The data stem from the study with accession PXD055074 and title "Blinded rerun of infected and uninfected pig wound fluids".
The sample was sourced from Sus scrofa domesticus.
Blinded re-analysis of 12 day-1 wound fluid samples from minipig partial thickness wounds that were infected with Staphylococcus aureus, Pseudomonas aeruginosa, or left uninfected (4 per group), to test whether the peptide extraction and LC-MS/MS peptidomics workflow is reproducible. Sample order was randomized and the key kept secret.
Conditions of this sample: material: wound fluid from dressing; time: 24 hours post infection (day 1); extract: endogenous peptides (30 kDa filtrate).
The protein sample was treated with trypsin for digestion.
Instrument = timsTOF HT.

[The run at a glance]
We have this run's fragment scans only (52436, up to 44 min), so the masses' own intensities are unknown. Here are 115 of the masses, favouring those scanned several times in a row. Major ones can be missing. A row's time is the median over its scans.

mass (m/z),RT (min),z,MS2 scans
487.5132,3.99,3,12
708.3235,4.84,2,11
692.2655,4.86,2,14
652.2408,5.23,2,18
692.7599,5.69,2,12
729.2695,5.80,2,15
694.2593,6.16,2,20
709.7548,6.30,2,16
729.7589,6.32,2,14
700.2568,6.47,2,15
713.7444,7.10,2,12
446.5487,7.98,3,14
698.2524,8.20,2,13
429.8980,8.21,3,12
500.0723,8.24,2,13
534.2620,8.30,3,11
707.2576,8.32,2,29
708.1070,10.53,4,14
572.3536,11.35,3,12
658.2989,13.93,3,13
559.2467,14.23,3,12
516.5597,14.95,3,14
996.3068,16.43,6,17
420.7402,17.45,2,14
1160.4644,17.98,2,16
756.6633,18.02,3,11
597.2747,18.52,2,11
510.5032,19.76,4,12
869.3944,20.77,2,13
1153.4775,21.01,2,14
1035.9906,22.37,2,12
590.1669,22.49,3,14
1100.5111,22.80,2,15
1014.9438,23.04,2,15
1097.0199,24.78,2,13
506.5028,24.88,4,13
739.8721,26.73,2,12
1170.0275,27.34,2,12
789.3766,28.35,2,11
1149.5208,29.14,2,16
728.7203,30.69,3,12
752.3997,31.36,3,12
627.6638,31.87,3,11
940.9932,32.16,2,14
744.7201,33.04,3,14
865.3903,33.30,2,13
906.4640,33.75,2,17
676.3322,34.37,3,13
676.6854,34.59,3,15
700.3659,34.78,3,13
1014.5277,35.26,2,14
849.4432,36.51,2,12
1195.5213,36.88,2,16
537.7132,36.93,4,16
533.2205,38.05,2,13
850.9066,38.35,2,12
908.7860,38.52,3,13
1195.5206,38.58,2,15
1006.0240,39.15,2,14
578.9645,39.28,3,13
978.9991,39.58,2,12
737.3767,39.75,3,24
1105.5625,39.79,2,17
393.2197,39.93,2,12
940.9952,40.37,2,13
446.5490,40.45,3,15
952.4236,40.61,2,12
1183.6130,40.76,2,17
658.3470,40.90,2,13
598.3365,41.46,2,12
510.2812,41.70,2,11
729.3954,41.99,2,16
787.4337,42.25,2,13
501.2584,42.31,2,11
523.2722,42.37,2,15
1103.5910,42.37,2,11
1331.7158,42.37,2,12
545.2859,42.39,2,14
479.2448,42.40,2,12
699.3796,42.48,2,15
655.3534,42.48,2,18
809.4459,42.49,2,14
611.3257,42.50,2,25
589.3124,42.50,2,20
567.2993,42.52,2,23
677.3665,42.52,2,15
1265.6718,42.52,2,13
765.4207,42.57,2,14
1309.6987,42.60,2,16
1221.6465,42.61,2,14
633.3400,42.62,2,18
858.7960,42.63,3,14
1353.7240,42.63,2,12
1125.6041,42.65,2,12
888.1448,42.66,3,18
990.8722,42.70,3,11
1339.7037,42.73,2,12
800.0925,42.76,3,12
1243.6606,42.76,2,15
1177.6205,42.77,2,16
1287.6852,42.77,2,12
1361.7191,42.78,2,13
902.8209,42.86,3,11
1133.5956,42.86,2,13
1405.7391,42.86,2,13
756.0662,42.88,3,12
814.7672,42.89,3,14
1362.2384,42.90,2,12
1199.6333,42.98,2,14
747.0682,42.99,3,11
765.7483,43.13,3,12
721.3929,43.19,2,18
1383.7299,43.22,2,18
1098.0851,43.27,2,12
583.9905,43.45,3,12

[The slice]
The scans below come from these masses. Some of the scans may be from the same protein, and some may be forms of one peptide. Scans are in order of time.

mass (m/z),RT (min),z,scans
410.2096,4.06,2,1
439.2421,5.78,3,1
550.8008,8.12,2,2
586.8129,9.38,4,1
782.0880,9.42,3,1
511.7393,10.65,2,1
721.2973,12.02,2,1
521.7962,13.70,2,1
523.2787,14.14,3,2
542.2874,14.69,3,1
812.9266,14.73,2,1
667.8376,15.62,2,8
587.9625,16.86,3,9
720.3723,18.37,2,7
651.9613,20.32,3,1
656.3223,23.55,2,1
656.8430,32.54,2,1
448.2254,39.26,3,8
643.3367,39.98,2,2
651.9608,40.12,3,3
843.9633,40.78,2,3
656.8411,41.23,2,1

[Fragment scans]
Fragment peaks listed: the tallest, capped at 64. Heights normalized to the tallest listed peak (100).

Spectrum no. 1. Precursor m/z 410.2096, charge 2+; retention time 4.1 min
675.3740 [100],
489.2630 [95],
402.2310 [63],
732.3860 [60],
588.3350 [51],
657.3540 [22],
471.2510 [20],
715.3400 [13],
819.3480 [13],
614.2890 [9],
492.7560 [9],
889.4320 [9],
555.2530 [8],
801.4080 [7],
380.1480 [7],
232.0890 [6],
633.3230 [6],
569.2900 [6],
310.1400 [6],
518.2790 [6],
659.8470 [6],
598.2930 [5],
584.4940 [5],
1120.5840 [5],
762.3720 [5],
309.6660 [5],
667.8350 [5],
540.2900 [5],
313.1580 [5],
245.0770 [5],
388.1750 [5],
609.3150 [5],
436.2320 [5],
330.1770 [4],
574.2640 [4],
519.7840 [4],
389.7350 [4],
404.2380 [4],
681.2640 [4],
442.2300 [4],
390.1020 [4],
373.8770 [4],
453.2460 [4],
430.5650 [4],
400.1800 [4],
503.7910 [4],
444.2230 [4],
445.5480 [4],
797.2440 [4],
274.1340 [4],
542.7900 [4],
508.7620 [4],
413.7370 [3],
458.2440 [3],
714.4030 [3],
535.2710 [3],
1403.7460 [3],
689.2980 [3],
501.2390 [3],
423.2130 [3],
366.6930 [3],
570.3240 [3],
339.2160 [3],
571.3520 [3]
Sequence: SGSVSPGTK, 0.99
Peak identities: b3 232.0890, y8(2+) 366.6930, b5-H2O 400.1800, y4 402.2310, y5-H2O 471.2510, y5 489.2630, y6-H2O 570.3240, y6 588.3350, y7-H2O 657.3540, y7 675.3740, y8 732.3860

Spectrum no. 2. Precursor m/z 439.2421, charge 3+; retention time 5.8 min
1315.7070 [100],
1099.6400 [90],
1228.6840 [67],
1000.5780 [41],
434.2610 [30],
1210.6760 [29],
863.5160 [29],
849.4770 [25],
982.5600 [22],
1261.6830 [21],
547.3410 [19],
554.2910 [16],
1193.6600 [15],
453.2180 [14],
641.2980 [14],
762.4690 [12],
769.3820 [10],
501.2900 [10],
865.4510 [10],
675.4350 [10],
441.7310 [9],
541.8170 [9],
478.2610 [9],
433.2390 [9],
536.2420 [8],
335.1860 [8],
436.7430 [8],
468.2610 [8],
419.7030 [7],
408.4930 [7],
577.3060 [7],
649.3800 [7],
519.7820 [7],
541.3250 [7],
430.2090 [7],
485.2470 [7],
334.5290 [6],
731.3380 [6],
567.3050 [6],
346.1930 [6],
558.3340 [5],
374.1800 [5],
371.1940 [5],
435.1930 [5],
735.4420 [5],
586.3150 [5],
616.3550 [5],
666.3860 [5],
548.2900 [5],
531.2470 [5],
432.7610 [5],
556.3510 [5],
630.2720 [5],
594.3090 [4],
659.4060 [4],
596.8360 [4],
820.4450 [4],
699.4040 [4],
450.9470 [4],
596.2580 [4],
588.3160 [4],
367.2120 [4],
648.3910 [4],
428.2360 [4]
Sequence: SEVHTSKLVTSK, 0.99
Peak identities: y3 335.1860, parent-H2O(3+) 433.2390, y4 434.2610, b4-H2O 435.1930, b8(2+) 441.7310, b5-H2O 536.2420, y10-H2O(2+) 541.3250, y10-NH3(2+) 541.8170, y5 547.3410, b6 641.2980, y6 675.4350, y7 762.4690, b7 769.3820, y8 863.5160, b8-NH3 865.4510, y9-H2O 982.5600, y9 1000.5780, y10 1099.6400, y11-H2O 1210.6760, y11 1228.6840

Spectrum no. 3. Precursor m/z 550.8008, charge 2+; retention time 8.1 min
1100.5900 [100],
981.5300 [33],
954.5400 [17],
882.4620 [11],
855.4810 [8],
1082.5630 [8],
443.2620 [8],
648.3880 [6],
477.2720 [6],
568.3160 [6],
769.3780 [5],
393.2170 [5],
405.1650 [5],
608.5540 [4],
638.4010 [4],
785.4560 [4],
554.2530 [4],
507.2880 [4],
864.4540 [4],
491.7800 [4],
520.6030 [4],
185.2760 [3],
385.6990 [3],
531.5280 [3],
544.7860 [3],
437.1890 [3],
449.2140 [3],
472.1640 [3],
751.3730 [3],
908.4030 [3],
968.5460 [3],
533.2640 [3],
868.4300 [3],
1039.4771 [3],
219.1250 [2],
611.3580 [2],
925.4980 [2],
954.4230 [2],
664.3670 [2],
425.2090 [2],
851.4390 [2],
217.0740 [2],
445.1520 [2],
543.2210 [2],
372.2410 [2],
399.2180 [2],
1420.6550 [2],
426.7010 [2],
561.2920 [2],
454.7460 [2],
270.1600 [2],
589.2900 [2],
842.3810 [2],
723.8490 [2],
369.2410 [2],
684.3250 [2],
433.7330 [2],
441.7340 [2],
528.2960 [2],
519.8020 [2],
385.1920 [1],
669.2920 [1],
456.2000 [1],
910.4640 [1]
Relative to scan 2, the neutral mass is about 215.12 Da lighter. The peaks in common include scan 2's b7 and b8(2+). Moved by the same mass: scan 2's y8 to 648.3880 (y6 here).
Sequence: SEVHTSKLVT, 0.99
Peak identities: b7(2+) 385.1920, internal VHTS 425.2090, b8(2+) 441.7340, b5 554.2530, y6 648.3880, b7-H2O 751.3730, b7 769.3780, b8-H2O 864.4540, b8 882.4620, b9 981.5300, parent 1100.5900

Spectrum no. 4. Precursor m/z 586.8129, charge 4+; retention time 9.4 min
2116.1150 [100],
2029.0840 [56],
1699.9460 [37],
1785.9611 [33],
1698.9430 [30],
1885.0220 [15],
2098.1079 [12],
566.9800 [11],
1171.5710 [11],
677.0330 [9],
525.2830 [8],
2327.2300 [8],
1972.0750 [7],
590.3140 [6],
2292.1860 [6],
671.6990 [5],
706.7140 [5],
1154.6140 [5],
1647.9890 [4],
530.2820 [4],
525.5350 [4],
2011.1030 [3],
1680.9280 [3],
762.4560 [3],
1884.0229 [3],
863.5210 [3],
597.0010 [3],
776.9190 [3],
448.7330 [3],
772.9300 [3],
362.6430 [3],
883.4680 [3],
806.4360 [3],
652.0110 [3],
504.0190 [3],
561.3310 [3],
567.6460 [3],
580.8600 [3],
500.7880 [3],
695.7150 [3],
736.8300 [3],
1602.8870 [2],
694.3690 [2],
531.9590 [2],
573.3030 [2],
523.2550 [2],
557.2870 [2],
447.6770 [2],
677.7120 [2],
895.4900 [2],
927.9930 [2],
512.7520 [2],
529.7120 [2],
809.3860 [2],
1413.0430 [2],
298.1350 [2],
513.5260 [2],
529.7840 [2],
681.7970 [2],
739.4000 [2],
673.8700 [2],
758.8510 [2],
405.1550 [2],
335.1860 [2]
Relative to scan 2, this peptide measures about 1028.52 Da heavier. The peaks in common include that scan's y3 and y8. Moved by the same mass: scan 2's y9 to 2029.0840 (y20 here).
Sequence: EVSGSVSPGTKSEVHTSKLVTSK, 0.90
Peak identities: b3-H2O 298.1350, y3 335.1860, y9(2+) 500.7880, y21(4+) 529.7840, y16(3+) 566.9800, y20(3+) 677.0330, y14(2+) 772.9300, y8 863.5210, y16-H2O 1680.9280, y16 1698.9430, y16 13C 1699.9460, y17 1785.9611, y18 1885.0220, y19 1972.0750, y20-H2O 2011.1030, y20 2029.0840, y21-H2O 2098.1079, y21 2116.1150

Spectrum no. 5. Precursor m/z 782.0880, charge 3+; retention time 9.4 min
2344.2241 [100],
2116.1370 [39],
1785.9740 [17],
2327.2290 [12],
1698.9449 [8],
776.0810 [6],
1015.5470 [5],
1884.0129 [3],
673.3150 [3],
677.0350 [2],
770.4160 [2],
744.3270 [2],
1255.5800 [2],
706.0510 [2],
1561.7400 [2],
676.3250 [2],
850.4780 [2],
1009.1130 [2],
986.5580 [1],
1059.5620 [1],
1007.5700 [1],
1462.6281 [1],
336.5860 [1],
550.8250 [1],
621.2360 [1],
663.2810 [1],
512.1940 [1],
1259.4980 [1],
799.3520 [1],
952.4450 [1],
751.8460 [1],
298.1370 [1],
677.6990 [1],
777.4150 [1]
Same neutral mass as scan 4, in a different charge state and at about the same time. The peaks in common include that scan's y16, y17, y20(3+) and y21.
Sequence: EVSGSVSPGTKSEVHTSKLVTSK, 0.60
Peak identities: b3-H2O 298.1370, y20(3+) 677.0350, y21(3+) 706.0510, parent-H2O(3+) 776.0810, y19(2+) 986.5580, y16 1698.9449, y17 1785.9740, y21 2116.1370, parent 2344.2241

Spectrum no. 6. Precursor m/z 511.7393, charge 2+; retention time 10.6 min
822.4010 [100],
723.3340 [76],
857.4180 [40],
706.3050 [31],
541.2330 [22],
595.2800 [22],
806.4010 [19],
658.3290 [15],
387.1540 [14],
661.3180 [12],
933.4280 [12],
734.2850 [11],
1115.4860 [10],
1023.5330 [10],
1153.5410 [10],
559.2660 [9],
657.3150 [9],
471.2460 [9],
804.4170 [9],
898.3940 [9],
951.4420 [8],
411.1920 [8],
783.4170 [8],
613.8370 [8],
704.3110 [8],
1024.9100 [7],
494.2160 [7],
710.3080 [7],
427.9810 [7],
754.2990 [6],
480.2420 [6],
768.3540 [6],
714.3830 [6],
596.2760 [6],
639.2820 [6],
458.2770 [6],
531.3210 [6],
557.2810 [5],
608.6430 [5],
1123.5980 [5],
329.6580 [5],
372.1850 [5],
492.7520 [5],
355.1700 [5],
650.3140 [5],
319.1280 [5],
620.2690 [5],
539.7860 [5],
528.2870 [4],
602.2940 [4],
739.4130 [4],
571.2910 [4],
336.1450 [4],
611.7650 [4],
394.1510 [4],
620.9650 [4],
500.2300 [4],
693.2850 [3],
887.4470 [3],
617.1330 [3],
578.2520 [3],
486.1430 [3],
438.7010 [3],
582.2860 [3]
Sequence: AEVQDKGEF, 0.99
Peak identities: b4-NH3 411.1920, y4 480.2420, y5-NH3 578.2520, y5 595.2800, y6-NH3 706.3050, y6 723.3340, y7 822.4010, y8-H2O 933.4280, y8 951.4420

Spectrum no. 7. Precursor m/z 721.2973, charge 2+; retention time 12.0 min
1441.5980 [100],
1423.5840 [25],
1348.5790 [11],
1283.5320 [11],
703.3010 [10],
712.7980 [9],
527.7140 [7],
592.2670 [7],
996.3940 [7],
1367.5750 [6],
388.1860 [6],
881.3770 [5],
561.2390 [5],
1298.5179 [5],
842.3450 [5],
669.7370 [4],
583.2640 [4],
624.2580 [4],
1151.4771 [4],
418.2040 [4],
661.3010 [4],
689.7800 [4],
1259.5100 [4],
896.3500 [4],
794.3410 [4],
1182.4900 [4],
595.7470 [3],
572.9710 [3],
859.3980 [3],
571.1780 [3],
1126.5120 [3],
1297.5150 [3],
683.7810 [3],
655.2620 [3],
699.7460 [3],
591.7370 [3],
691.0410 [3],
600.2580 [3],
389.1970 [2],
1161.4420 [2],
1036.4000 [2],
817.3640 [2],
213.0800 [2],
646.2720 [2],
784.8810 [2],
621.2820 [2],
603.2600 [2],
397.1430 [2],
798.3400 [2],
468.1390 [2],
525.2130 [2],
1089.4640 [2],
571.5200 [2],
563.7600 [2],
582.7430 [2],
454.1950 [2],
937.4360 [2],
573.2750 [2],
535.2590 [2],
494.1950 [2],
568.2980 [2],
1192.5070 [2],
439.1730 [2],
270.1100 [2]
Sequence: TGTWDSGHPDPGSAG, 0.99
Peak identities: internal DPG 270.1100, y5 388.1860, internal PDPGS 454.1950, b10(2+) 527.7140, b5 561.2390, y12-H2O(2+) 582.7430, y12(2+) 591.7370, b12-H2O(2+) 595.7470, y7 600.2580, b14(2+) 683.7810, parent-NH3(2+) 712.7980, y9 794.3410, b8 842.3450, y10 881.3770, y11 996.3940, b10-H2O 1036.4000, b11 1151.4771, y12 1182.4900, y13 1283.5320, b14-H2O 1348.5790, parent 1441.5980

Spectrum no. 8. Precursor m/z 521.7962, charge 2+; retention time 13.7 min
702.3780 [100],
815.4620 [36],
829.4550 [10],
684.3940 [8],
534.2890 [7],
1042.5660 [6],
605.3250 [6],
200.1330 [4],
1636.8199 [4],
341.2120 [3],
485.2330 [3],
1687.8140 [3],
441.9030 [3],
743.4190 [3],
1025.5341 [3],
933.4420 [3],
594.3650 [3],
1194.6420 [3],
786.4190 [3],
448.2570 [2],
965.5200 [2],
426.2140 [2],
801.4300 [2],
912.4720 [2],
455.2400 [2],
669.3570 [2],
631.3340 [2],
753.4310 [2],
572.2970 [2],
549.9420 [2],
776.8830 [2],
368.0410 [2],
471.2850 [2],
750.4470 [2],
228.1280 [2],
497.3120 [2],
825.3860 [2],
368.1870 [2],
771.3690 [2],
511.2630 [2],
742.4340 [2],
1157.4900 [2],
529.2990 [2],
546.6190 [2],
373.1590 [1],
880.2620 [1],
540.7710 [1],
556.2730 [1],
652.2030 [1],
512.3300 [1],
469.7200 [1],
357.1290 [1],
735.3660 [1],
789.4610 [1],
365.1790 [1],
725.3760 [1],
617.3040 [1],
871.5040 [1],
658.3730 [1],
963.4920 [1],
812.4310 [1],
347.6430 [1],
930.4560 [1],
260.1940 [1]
Sequence: unknown

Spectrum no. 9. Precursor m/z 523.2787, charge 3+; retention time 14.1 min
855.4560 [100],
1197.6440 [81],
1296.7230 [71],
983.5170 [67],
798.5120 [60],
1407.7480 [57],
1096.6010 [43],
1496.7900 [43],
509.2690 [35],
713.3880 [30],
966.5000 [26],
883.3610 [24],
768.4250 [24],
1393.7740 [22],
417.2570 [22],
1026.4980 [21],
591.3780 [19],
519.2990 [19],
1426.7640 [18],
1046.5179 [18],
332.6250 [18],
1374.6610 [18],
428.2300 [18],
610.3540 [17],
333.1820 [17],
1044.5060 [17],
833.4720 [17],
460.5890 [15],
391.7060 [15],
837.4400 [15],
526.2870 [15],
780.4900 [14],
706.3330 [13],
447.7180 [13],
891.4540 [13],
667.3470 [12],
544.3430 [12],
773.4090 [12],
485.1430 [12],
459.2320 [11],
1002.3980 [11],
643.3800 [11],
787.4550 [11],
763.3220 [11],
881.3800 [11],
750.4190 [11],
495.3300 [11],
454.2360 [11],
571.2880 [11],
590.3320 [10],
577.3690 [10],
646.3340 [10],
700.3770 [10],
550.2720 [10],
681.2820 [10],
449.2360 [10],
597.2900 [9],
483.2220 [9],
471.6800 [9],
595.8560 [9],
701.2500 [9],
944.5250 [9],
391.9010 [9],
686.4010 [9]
Sequence: AAEVTIQSTGTFSKK, 0.99
Peak identities: y8(2+) 428.2300, b5-H2O 454.2360, y5 610.3540, b7 713.3880, y7-H2O 750.4190, y7 768.4250, y8-H2O 837.4400, y8 855.4560, y9-NH3 966.5000, y9 983.5170, y10 1096.6010, y11 1197.6440, y12 1296.7230, y13-H2O 1407.7480, y14 1496.7900

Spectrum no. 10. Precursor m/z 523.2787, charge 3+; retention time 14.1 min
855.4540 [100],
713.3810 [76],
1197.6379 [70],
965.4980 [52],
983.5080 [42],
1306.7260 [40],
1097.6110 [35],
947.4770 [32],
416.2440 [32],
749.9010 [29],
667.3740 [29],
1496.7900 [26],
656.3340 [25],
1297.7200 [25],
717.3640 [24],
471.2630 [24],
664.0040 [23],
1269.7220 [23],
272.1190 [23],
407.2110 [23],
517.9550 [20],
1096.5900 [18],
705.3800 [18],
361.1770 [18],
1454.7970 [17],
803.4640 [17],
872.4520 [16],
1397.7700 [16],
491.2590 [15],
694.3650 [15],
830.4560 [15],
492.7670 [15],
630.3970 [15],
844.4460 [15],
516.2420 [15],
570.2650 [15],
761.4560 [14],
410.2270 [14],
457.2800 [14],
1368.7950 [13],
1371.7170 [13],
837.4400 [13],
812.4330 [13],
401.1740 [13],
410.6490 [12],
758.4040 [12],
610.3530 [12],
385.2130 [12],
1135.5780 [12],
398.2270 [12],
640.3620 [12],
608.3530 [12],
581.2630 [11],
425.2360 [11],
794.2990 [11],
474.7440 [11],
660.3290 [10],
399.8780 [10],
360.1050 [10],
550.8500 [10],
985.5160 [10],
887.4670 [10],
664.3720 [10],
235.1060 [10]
The same precursor as scan 9 and at about the same time. Shared peaks include that scan's b7, y5, y8, y9, y10, y11 and y14.
Sequence: AAEVTIQSTGTFSKK, 0.99
Peak identities: b3 272.1190, y5 610.3530, y6 667.3740, b7 713.3810, y8-H2O 837.4400, y8 855.4540, y9-H2O 965.4980, y9 983.5080, y10 1096.5900, y11 1197.6379, y14 1496.7900

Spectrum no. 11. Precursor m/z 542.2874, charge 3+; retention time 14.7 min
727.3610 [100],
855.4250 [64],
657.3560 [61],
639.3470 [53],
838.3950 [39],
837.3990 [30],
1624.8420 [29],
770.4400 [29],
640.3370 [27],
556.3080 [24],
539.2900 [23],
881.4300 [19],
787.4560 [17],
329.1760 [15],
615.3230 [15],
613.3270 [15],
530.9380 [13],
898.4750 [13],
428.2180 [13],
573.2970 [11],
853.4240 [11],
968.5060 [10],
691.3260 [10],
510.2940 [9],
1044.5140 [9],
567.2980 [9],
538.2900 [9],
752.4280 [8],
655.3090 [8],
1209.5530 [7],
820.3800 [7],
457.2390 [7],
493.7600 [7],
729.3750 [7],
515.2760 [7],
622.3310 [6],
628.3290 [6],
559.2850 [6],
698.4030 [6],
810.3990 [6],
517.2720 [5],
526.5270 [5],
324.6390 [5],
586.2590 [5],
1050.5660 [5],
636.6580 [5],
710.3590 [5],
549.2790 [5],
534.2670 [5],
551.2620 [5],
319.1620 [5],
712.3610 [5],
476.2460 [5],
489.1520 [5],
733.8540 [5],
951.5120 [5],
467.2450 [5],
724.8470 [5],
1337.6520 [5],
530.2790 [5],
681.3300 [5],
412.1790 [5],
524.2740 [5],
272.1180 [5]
Sequence: GKAAEVTIQSTGTFSK, 0.90
Peak identities: b7(2+) 329.1760, y8(2+) 428.2180, b5 457.2390, y9-NH3(2+) 476.2460, b6-H2O 538.2900, y5 539.2900, b6 556.3080, b7-H2O 639.3470, y6 640.3370, b7 657.3560, y7 727.3610, b8-H2O 752.4280, b8 770.4400, y8-H2O 837.3990, y8-NH3 838.3950, y8 855.4250, y9 968.5060, parent 1624.8420

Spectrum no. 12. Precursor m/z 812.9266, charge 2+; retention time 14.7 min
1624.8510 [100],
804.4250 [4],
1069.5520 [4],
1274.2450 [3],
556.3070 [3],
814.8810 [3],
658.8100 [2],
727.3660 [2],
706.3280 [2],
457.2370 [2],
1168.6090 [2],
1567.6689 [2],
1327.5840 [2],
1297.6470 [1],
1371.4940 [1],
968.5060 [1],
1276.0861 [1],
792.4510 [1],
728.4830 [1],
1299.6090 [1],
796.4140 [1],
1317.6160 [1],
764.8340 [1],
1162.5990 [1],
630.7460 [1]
Same neutral mass as scan 11, in a different charge state and at about the same time. Shared peaks include scan 11's b5, b6, y7 and y9.
Sequence: GKAAEVTIQSTGTFSK, 0.90
Peak identities: b5 457.2370, b6 556.3070, y7 727.3660, parent-NH3(2+) 804.4250, y9 968.5060, y10 1069.5520, y11 1168.6090, y12 1297.6470, parent 1624.8510

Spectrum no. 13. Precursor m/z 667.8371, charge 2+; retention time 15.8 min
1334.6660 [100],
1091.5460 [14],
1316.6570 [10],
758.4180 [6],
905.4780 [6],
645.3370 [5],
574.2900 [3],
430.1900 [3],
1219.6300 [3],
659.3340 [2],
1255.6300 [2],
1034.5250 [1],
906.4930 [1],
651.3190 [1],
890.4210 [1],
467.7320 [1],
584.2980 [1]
Sequence: DKGEFLAEGGGVR, 0.99
Peak identities: b4 430.1900, y6 574.2900, y7 645.3370, parent-NH3(2+) 659.3340, y8 758.4180, b8 890.4210, y9 905.4780, y10 1034.5250, y11 1091.5460, y12 1219.6300, parent 1334.6660

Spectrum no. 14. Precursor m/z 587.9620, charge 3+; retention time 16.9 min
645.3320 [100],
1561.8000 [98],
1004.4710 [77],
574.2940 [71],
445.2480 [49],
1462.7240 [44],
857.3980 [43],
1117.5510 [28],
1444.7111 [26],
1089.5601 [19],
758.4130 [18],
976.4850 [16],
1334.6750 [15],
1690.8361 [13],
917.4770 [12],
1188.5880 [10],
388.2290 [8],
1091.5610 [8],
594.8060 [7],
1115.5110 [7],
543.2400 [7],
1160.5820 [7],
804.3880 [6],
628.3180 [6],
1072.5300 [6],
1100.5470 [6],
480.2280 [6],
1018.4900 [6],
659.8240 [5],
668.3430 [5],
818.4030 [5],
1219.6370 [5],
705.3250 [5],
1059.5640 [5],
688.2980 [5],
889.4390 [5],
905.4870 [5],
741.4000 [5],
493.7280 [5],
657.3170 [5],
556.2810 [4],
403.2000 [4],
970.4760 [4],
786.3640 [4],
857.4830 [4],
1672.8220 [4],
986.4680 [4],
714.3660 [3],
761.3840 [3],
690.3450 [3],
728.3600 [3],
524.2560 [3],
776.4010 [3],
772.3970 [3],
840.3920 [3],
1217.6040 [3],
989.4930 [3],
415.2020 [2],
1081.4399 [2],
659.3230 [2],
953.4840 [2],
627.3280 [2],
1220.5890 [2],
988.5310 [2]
Relative to scan 13, the neutral mass is about 427.20 Da heavier. Recurring here: that scan's y6, y7, y8, y9, y11 and y12. Moved by the same mass: that scan's b4 to 857.3980 (b8 here).
Sequence: AEVQDKGEFLAEGGGVR, 0.99
Peak identities: y4 388.2290, y5 445.2480, b9-H2O(2+) 493.7280, b5 543.2400, y6-H2O 556.2810, y6 574.2940, b11(2+) 594.8060, y7-H2O 627.3280, y7 645.3320, b12(2+) 659.3230, b7 728.3600, y8-NH3 741.4000, y8 758.4130, y15-H2O(2+) 772.3970, b8 857.3980, y9 905.4870, b9-H2O 986.4680, b9 1004.4710, a10 1089.5601, y11 1091.5610, b10 1117.5510, b11 1188.5880, y12 1219.6370, y13 1334.6750, y14-H2O 1444.7111, y14 1462.7240, y15 1561.8000, y16-H2O 1672.8220, y16 1690.8361

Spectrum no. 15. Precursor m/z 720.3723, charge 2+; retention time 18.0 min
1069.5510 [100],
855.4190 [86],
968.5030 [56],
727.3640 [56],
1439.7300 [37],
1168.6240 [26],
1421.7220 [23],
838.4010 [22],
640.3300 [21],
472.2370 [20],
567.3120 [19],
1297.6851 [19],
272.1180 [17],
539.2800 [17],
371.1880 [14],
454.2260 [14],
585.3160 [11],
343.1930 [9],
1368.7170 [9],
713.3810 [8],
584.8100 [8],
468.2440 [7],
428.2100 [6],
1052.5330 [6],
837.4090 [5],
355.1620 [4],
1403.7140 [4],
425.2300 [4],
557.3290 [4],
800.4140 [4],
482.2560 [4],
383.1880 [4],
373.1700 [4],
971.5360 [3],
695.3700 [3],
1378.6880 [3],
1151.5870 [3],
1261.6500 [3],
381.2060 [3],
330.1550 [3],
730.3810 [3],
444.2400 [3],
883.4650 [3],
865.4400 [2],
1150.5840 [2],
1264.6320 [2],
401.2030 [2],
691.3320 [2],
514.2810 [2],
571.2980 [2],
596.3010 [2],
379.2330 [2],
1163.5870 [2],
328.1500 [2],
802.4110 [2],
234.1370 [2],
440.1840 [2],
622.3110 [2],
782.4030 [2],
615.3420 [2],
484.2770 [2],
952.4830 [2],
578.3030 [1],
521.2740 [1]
Relative to scan 9, this peptide measures about 128.08 Da lighter. Shared peaks include scan 9's b7. Moved by the same mass: that scan's y7 to 640.3300 (y6 here), y8 to 727.3640 (y7 here), y9 to 855.4190 (y8 here), y10 to 968.5030 (y9 here), y11 to 1069.5510 (y10 here).
Sequence: AAEVTIQSTGTFSK, 0.99
Peak identities: b4 371.1880, y3 381.2060, internal AEVT 401.2030, y8(2+) 428.2100, b5-H2O 454.2260, b5 472.2370, y4 482.2560, y5-H2O 521.2740, y5 539.2800, a6 557.3290, b6-H2O 567.3120, y11(2+) 584.8100, b6 585.3160, y6-H2O 622.3110, y6 640.3300, b7-H2O 695.3700, b7 713.3810, y7 727.3640, b8-H2O 782.4030, b8 800.4140, y8-H2O 837.4090, y8-NH3 838.4010, y8 855.4190, b9-H2O 883.4650, y9 968.5030, y10-NH3 1052.5330, y10 1069.5510, y11-NH3 1151.5870, y11 1168.6240, y12 1297.6851, y13 1368.7170, parent 1439.7300

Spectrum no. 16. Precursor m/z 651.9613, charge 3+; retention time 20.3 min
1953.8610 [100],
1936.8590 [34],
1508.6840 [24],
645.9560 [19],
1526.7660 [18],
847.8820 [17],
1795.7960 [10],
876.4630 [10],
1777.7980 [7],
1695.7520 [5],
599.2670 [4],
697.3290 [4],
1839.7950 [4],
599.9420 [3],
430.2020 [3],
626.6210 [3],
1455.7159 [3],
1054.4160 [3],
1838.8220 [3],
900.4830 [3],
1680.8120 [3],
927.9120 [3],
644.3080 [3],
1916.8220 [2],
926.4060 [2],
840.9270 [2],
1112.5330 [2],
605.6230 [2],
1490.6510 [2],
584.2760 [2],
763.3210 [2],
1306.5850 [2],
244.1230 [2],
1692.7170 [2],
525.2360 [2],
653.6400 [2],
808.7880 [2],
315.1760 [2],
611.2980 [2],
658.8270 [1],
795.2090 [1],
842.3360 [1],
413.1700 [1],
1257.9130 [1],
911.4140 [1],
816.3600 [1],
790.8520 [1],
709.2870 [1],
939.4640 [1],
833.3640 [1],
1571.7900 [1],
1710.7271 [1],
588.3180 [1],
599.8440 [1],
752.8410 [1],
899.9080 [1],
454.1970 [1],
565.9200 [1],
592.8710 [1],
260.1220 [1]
Against scan 7, the neutral mass is about 512.28 Da heavier. Shared peaks include scan 7's b8. Moved by the same mass, divided by the ion's charge: scan 7's y7 to 1112.5330 (y11 here), y11 to 1508.6840 (y15 here), y12(2+) to 847.8820 (y16(2+) here), y13 to 1795.7960 (y17 here).
Sequence: TGTWDSGHPDPGSAGTWKP, 0.99
Peak identities: b3 260.1220, internal PDPGS 454.1970, y5 588.3180, parent-H2O(3+) 645.9560, y14(2+) 697.3290, b8 842.3360, y16(2+) 847.8820, b10 1054.4160, y11 1112.5330, y15-H2O 1490.6510, y15 1508.6840, b17-H2O 1692.7170, b17 1710.7271, y17-H2O 1777.7980, y17 1795.7960, b18 1838.8220

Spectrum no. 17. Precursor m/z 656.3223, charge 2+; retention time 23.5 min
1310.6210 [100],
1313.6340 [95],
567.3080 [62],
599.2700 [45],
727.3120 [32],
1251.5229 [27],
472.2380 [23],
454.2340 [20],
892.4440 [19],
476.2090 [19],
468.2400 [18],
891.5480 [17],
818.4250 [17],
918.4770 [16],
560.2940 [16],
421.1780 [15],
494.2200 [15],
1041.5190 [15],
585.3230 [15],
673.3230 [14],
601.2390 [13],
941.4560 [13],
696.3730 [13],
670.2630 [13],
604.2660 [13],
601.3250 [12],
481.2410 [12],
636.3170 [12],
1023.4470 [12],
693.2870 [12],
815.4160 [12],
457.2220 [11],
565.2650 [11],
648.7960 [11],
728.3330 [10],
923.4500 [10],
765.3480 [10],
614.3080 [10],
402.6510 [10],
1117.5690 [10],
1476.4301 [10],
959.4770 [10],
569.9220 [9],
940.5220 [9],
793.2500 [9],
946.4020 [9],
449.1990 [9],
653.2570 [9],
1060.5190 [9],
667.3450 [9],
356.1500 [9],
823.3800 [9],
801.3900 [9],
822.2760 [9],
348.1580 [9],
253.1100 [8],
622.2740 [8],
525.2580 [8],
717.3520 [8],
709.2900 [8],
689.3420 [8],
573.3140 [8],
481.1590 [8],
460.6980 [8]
Compared with scan 15, the neutral mass is about 128.10 Da lighter. The peaks in common include that scan's b5 and b6. Shifted by that mass: that scan's y7 to 599.2700 (y6 here), y8 to 727.3120 (y7 here), y10 to 941.4560 (y9 here).
Sequence: AAEVTIQSTGTFS, 0.85
Peak identities: b5-H2O 454.2340, b5 472.2380, y5-H2O 494.2200, b6-H2O 567.3080, b6 585.3230, y6 599.2700, y7 727.3120, y8-NH3 823.3800, y9-H2O 923.4500, y9 941.4560, b11-H2O 1041.5190

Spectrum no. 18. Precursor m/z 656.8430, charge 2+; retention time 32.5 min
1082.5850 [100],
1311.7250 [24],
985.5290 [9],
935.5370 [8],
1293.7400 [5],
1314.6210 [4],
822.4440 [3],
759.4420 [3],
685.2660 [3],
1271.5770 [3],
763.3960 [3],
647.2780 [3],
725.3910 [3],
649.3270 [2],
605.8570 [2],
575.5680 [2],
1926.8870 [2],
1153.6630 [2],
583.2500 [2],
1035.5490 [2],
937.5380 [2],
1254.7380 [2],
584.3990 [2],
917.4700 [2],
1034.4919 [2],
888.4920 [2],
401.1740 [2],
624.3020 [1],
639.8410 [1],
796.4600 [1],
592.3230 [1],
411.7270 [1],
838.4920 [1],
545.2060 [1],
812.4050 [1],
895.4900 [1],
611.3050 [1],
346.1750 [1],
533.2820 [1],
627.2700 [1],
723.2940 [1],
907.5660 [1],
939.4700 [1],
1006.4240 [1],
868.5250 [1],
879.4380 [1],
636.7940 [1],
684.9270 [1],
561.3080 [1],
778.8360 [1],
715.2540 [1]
Sequence: ETPPEWKALLE, 0.99
Peak identities: y9-NH3(2+) 533.2820, y10(2+) 592.3230, y6 759.4420, y7 888.4920, b8 939.4700, y8 985.5290, y9 1082.5850

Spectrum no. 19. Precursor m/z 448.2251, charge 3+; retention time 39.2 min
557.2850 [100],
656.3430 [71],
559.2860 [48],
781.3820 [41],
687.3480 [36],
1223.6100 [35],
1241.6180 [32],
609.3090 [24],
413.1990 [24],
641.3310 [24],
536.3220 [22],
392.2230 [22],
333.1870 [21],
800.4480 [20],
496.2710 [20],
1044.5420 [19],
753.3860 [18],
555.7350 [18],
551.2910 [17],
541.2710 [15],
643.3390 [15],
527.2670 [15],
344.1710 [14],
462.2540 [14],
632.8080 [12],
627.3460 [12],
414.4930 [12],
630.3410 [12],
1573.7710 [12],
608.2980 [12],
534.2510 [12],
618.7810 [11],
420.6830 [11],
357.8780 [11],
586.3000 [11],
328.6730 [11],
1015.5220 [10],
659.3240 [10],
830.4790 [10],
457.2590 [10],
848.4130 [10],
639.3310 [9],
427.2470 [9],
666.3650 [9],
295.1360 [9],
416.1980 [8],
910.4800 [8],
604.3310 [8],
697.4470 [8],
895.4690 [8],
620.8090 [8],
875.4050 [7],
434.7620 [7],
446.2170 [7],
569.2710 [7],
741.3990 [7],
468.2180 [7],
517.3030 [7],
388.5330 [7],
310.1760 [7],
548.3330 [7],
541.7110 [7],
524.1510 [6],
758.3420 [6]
Sequence: TQARETPPEWK, 0.99
Peak identities: y5(2+) 328.6730, y2 333.1870, b6(2+) 344.1710, b4 457.2590, y4-H2O 541.2710, y9(2+) 557.2850, y4 559.2860, b5-NH3 569.2710, b5 586.3000, y5 656.3430, b6 687.3480, y10-H2O 1223.6100, y10 1241.6180

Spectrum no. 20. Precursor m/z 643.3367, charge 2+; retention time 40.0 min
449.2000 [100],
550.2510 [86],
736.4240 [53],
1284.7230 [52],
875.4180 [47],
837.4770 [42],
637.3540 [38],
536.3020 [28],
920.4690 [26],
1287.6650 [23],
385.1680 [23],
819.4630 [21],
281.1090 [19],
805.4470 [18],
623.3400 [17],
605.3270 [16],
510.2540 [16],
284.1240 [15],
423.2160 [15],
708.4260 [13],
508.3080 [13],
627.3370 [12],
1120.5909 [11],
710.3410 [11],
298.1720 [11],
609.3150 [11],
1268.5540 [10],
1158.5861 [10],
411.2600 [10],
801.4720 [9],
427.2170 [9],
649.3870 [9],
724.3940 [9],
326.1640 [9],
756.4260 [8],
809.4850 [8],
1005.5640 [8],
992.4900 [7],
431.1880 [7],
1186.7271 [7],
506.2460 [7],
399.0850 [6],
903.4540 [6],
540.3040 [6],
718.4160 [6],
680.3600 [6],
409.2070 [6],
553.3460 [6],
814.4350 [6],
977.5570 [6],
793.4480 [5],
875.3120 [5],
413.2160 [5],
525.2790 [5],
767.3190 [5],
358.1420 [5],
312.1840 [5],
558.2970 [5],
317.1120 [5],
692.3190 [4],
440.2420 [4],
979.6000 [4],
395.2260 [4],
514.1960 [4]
Sequence: ISPLPDITPADF, 0.99
Peak identities: y2 281.1090, internal PAD 284.1240, b3 298.1720, internal SPLP 395.2260, b4 411.2600, internal PDIT 427.2170, y4-H2O 431.1880, y4 449.2000, b5 508.3080, y5 550.2510, b6-H2O 605.3270, b6 623.3400, internal PLPDIT 637.3540, a7 708.4260, b7-H2O 718.4160, b7 736.4240, b8-H2O 819.4630, b8 837.4770, y8 875.4180, b10 1005.5640, b11 1120.5909

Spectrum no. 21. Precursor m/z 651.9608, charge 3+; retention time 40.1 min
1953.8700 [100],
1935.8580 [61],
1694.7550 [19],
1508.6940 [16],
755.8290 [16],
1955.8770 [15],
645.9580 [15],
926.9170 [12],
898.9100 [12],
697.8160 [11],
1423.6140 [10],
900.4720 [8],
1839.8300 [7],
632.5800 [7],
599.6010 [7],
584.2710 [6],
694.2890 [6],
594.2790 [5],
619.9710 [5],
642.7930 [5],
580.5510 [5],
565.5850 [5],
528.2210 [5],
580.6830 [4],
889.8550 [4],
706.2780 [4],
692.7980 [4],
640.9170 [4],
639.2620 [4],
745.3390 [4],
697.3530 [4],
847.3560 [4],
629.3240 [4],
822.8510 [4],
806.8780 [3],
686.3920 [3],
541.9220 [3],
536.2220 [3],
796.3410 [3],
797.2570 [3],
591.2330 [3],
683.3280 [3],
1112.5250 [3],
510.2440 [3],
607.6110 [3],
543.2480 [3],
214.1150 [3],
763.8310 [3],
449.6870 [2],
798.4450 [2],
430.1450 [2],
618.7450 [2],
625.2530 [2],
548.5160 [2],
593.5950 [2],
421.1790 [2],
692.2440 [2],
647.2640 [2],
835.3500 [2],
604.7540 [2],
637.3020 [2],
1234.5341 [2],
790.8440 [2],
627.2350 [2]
Against scan 7, this peptide measures about 512.28 Da heavier. Moved by the same mass: that scan's y5 to 900.4720 (y9 here), y7 to 1112.5250 (y11 here), y11 to 1508.6940 (y15 here), y12 to 1694.7550 (y16 here).
Sequence: TGTWDSGHPDPGSAGTWKP, 0.55
Peak identities: b12(2+) 604.7540, b13-H2O(2+) 639.2620, parent-H2O(3+) 645.9580, y9 900.4720, y18(2+) 926.9170, y11 1112.5250, b15 1423.6140, y15 1508.6940, y16 1694.7550, parent 1953.8700

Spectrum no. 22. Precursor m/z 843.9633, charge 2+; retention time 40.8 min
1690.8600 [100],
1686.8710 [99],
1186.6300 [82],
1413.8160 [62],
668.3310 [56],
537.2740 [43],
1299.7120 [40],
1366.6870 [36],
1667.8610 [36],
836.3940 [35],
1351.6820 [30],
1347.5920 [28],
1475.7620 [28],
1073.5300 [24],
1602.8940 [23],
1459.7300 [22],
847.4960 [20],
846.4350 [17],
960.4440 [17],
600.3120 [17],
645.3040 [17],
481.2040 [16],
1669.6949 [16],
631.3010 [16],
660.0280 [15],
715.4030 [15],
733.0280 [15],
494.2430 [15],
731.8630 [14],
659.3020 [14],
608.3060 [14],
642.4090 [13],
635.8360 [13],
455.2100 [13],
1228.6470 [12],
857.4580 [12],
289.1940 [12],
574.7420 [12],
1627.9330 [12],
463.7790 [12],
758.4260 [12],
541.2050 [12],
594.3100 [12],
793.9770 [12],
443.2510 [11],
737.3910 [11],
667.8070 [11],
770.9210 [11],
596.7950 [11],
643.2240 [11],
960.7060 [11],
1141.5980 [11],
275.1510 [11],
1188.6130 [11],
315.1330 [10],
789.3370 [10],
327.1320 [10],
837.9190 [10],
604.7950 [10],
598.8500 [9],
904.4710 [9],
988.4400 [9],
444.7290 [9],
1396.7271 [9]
Sequence: KFQVNNDNLLLLQQ, 0.40
Peak identities: b9(2+) 537.2740, b5-NH3 600.3120, b13(2+) 770.9210, b8 960.4440, b9 1073.5300, b10 1186.6300, b11 1299.7120

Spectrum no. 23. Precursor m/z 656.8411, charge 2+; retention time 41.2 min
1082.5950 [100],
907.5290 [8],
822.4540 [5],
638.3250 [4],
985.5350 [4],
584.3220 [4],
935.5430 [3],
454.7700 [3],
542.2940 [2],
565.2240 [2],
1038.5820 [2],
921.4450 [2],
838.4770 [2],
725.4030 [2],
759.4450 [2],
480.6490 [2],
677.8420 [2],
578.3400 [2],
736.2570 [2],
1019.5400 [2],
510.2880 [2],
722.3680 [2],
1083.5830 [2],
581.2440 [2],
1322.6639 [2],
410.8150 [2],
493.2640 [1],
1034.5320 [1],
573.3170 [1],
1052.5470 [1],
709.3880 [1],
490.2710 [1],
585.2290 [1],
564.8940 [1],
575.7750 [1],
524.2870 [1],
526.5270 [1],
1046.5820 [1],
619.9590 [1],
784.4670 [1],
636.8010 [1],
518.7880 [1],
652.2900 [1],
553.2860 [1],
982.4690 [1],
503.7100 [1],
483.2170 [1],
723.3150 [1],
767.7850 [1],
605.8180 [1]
Sequence: ETPPEWKALLE, 0.35
Peak identities: internal PEWKAL 725.4030, y6 759.4450, b8-H2O 921.4450, y8 985.5350, b9-H2O 1034.5320, b9 1052.5470, y9 1082.5950

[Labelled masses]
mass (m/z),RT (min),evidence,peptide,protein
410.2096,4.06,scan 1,SGSVSPGTK,Fibrinogen alpha chain (A0A8D0SKY3)
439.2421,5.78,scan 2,SEVHTSKLVTSK,Fibrinogen alpha chain (A0A8D0SKY3)
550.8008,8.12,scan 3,SEVHTSKLVT,Fibrinogen alpha chain (A0A8D0SKY3)
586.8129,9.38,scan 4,EVSGSVSPGTKSEVHTSKLVTSK,Fibrinogen alpha chain (A0A8D0SKY3)
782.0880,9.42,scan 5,EVSGSVSPGTKSEVHTSKLVTSK (uncertain),"Fibrinogen alpha chain (A0A8D0SKY3), if the peptide is right"
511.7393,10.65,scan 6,AEVQDKGEF,Fibrinogen alpha chain (A0A8D0SKY3)
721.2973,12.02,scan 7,TGTWDSGHPDPGSAG,Fibrinogen alpha chain (A0A8D0SKY3)
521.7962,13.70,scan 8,unknown,-
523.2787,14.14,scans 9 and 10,AAEVTIQSTGTFSKK,A2M
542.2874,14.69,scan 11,GKAAEVTIQSTGTFSK,A2M
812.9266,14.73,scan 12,GKAAEVTIQSTGTFSK,A2M
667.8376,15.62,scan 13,DKGEFLAEGGGVR,Fibrinogen alpha chain (A0A8D0SKY3)
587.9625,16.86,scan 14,AEVQDKGEFLAEGGGVR,Fibrinogen alpha chain (A0A8D0SKY3)
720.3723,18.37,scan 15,AAEVTIQSTGTFSK,A2M
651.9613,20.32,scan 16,TGTWDSGHPDPGSAGTWKP,Fibrinogen alpha chain (A0A8D0SKY3)
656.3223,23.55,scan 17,AAEVTIQSTGTFS,A2M
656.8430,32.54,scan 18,ETPPEWKALLE,Fibrinogen alpha chain (A0A8D0SKY3)
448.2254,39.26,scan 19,TQARETPPEWK,Fibrinogen alpha chain (A0A8D0SKY3)
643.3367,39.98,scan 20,ISPLPDITPADF,Fibrinogen alpha chain (A0A8D0SKY3)
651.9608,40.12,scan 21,TGTWDSGHPDPGSAGTWKP (uncertain),"Fibrinogen alpha chain (A0A8D0SKY3), if the peptide is right"
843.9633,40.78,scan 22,KFQVNNDNLLLLQQ (only a guess),"A2M, if the peptide is right"
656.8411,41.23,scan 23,ETPPEWKALLE (only a guess),"Fibrinogen alpha chain (A0A8D0SKY3), if the peptide is right"

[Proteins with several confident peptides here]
- Scans 1, 2, 3, 4, 6, 7, 13, 14, 16, 18, 19 and 20: 12 peptides of Fibrinogen alpha chain (A0A8D0SKY3). These scans cover residues 2-18, 209-220, 222-236, 297-315 and 436-458 of its 879 residues. Scans 5, 21 and 23 may belong here too.
- Scans 9, 10, 11, 12, 15 and 17: 4 peptides of Alpha-2-macroglobulin (A2M, A0A8D1JCS4). These scans cover residues 1326-1342 of its 1526 residues. Scan 22 may belong here too.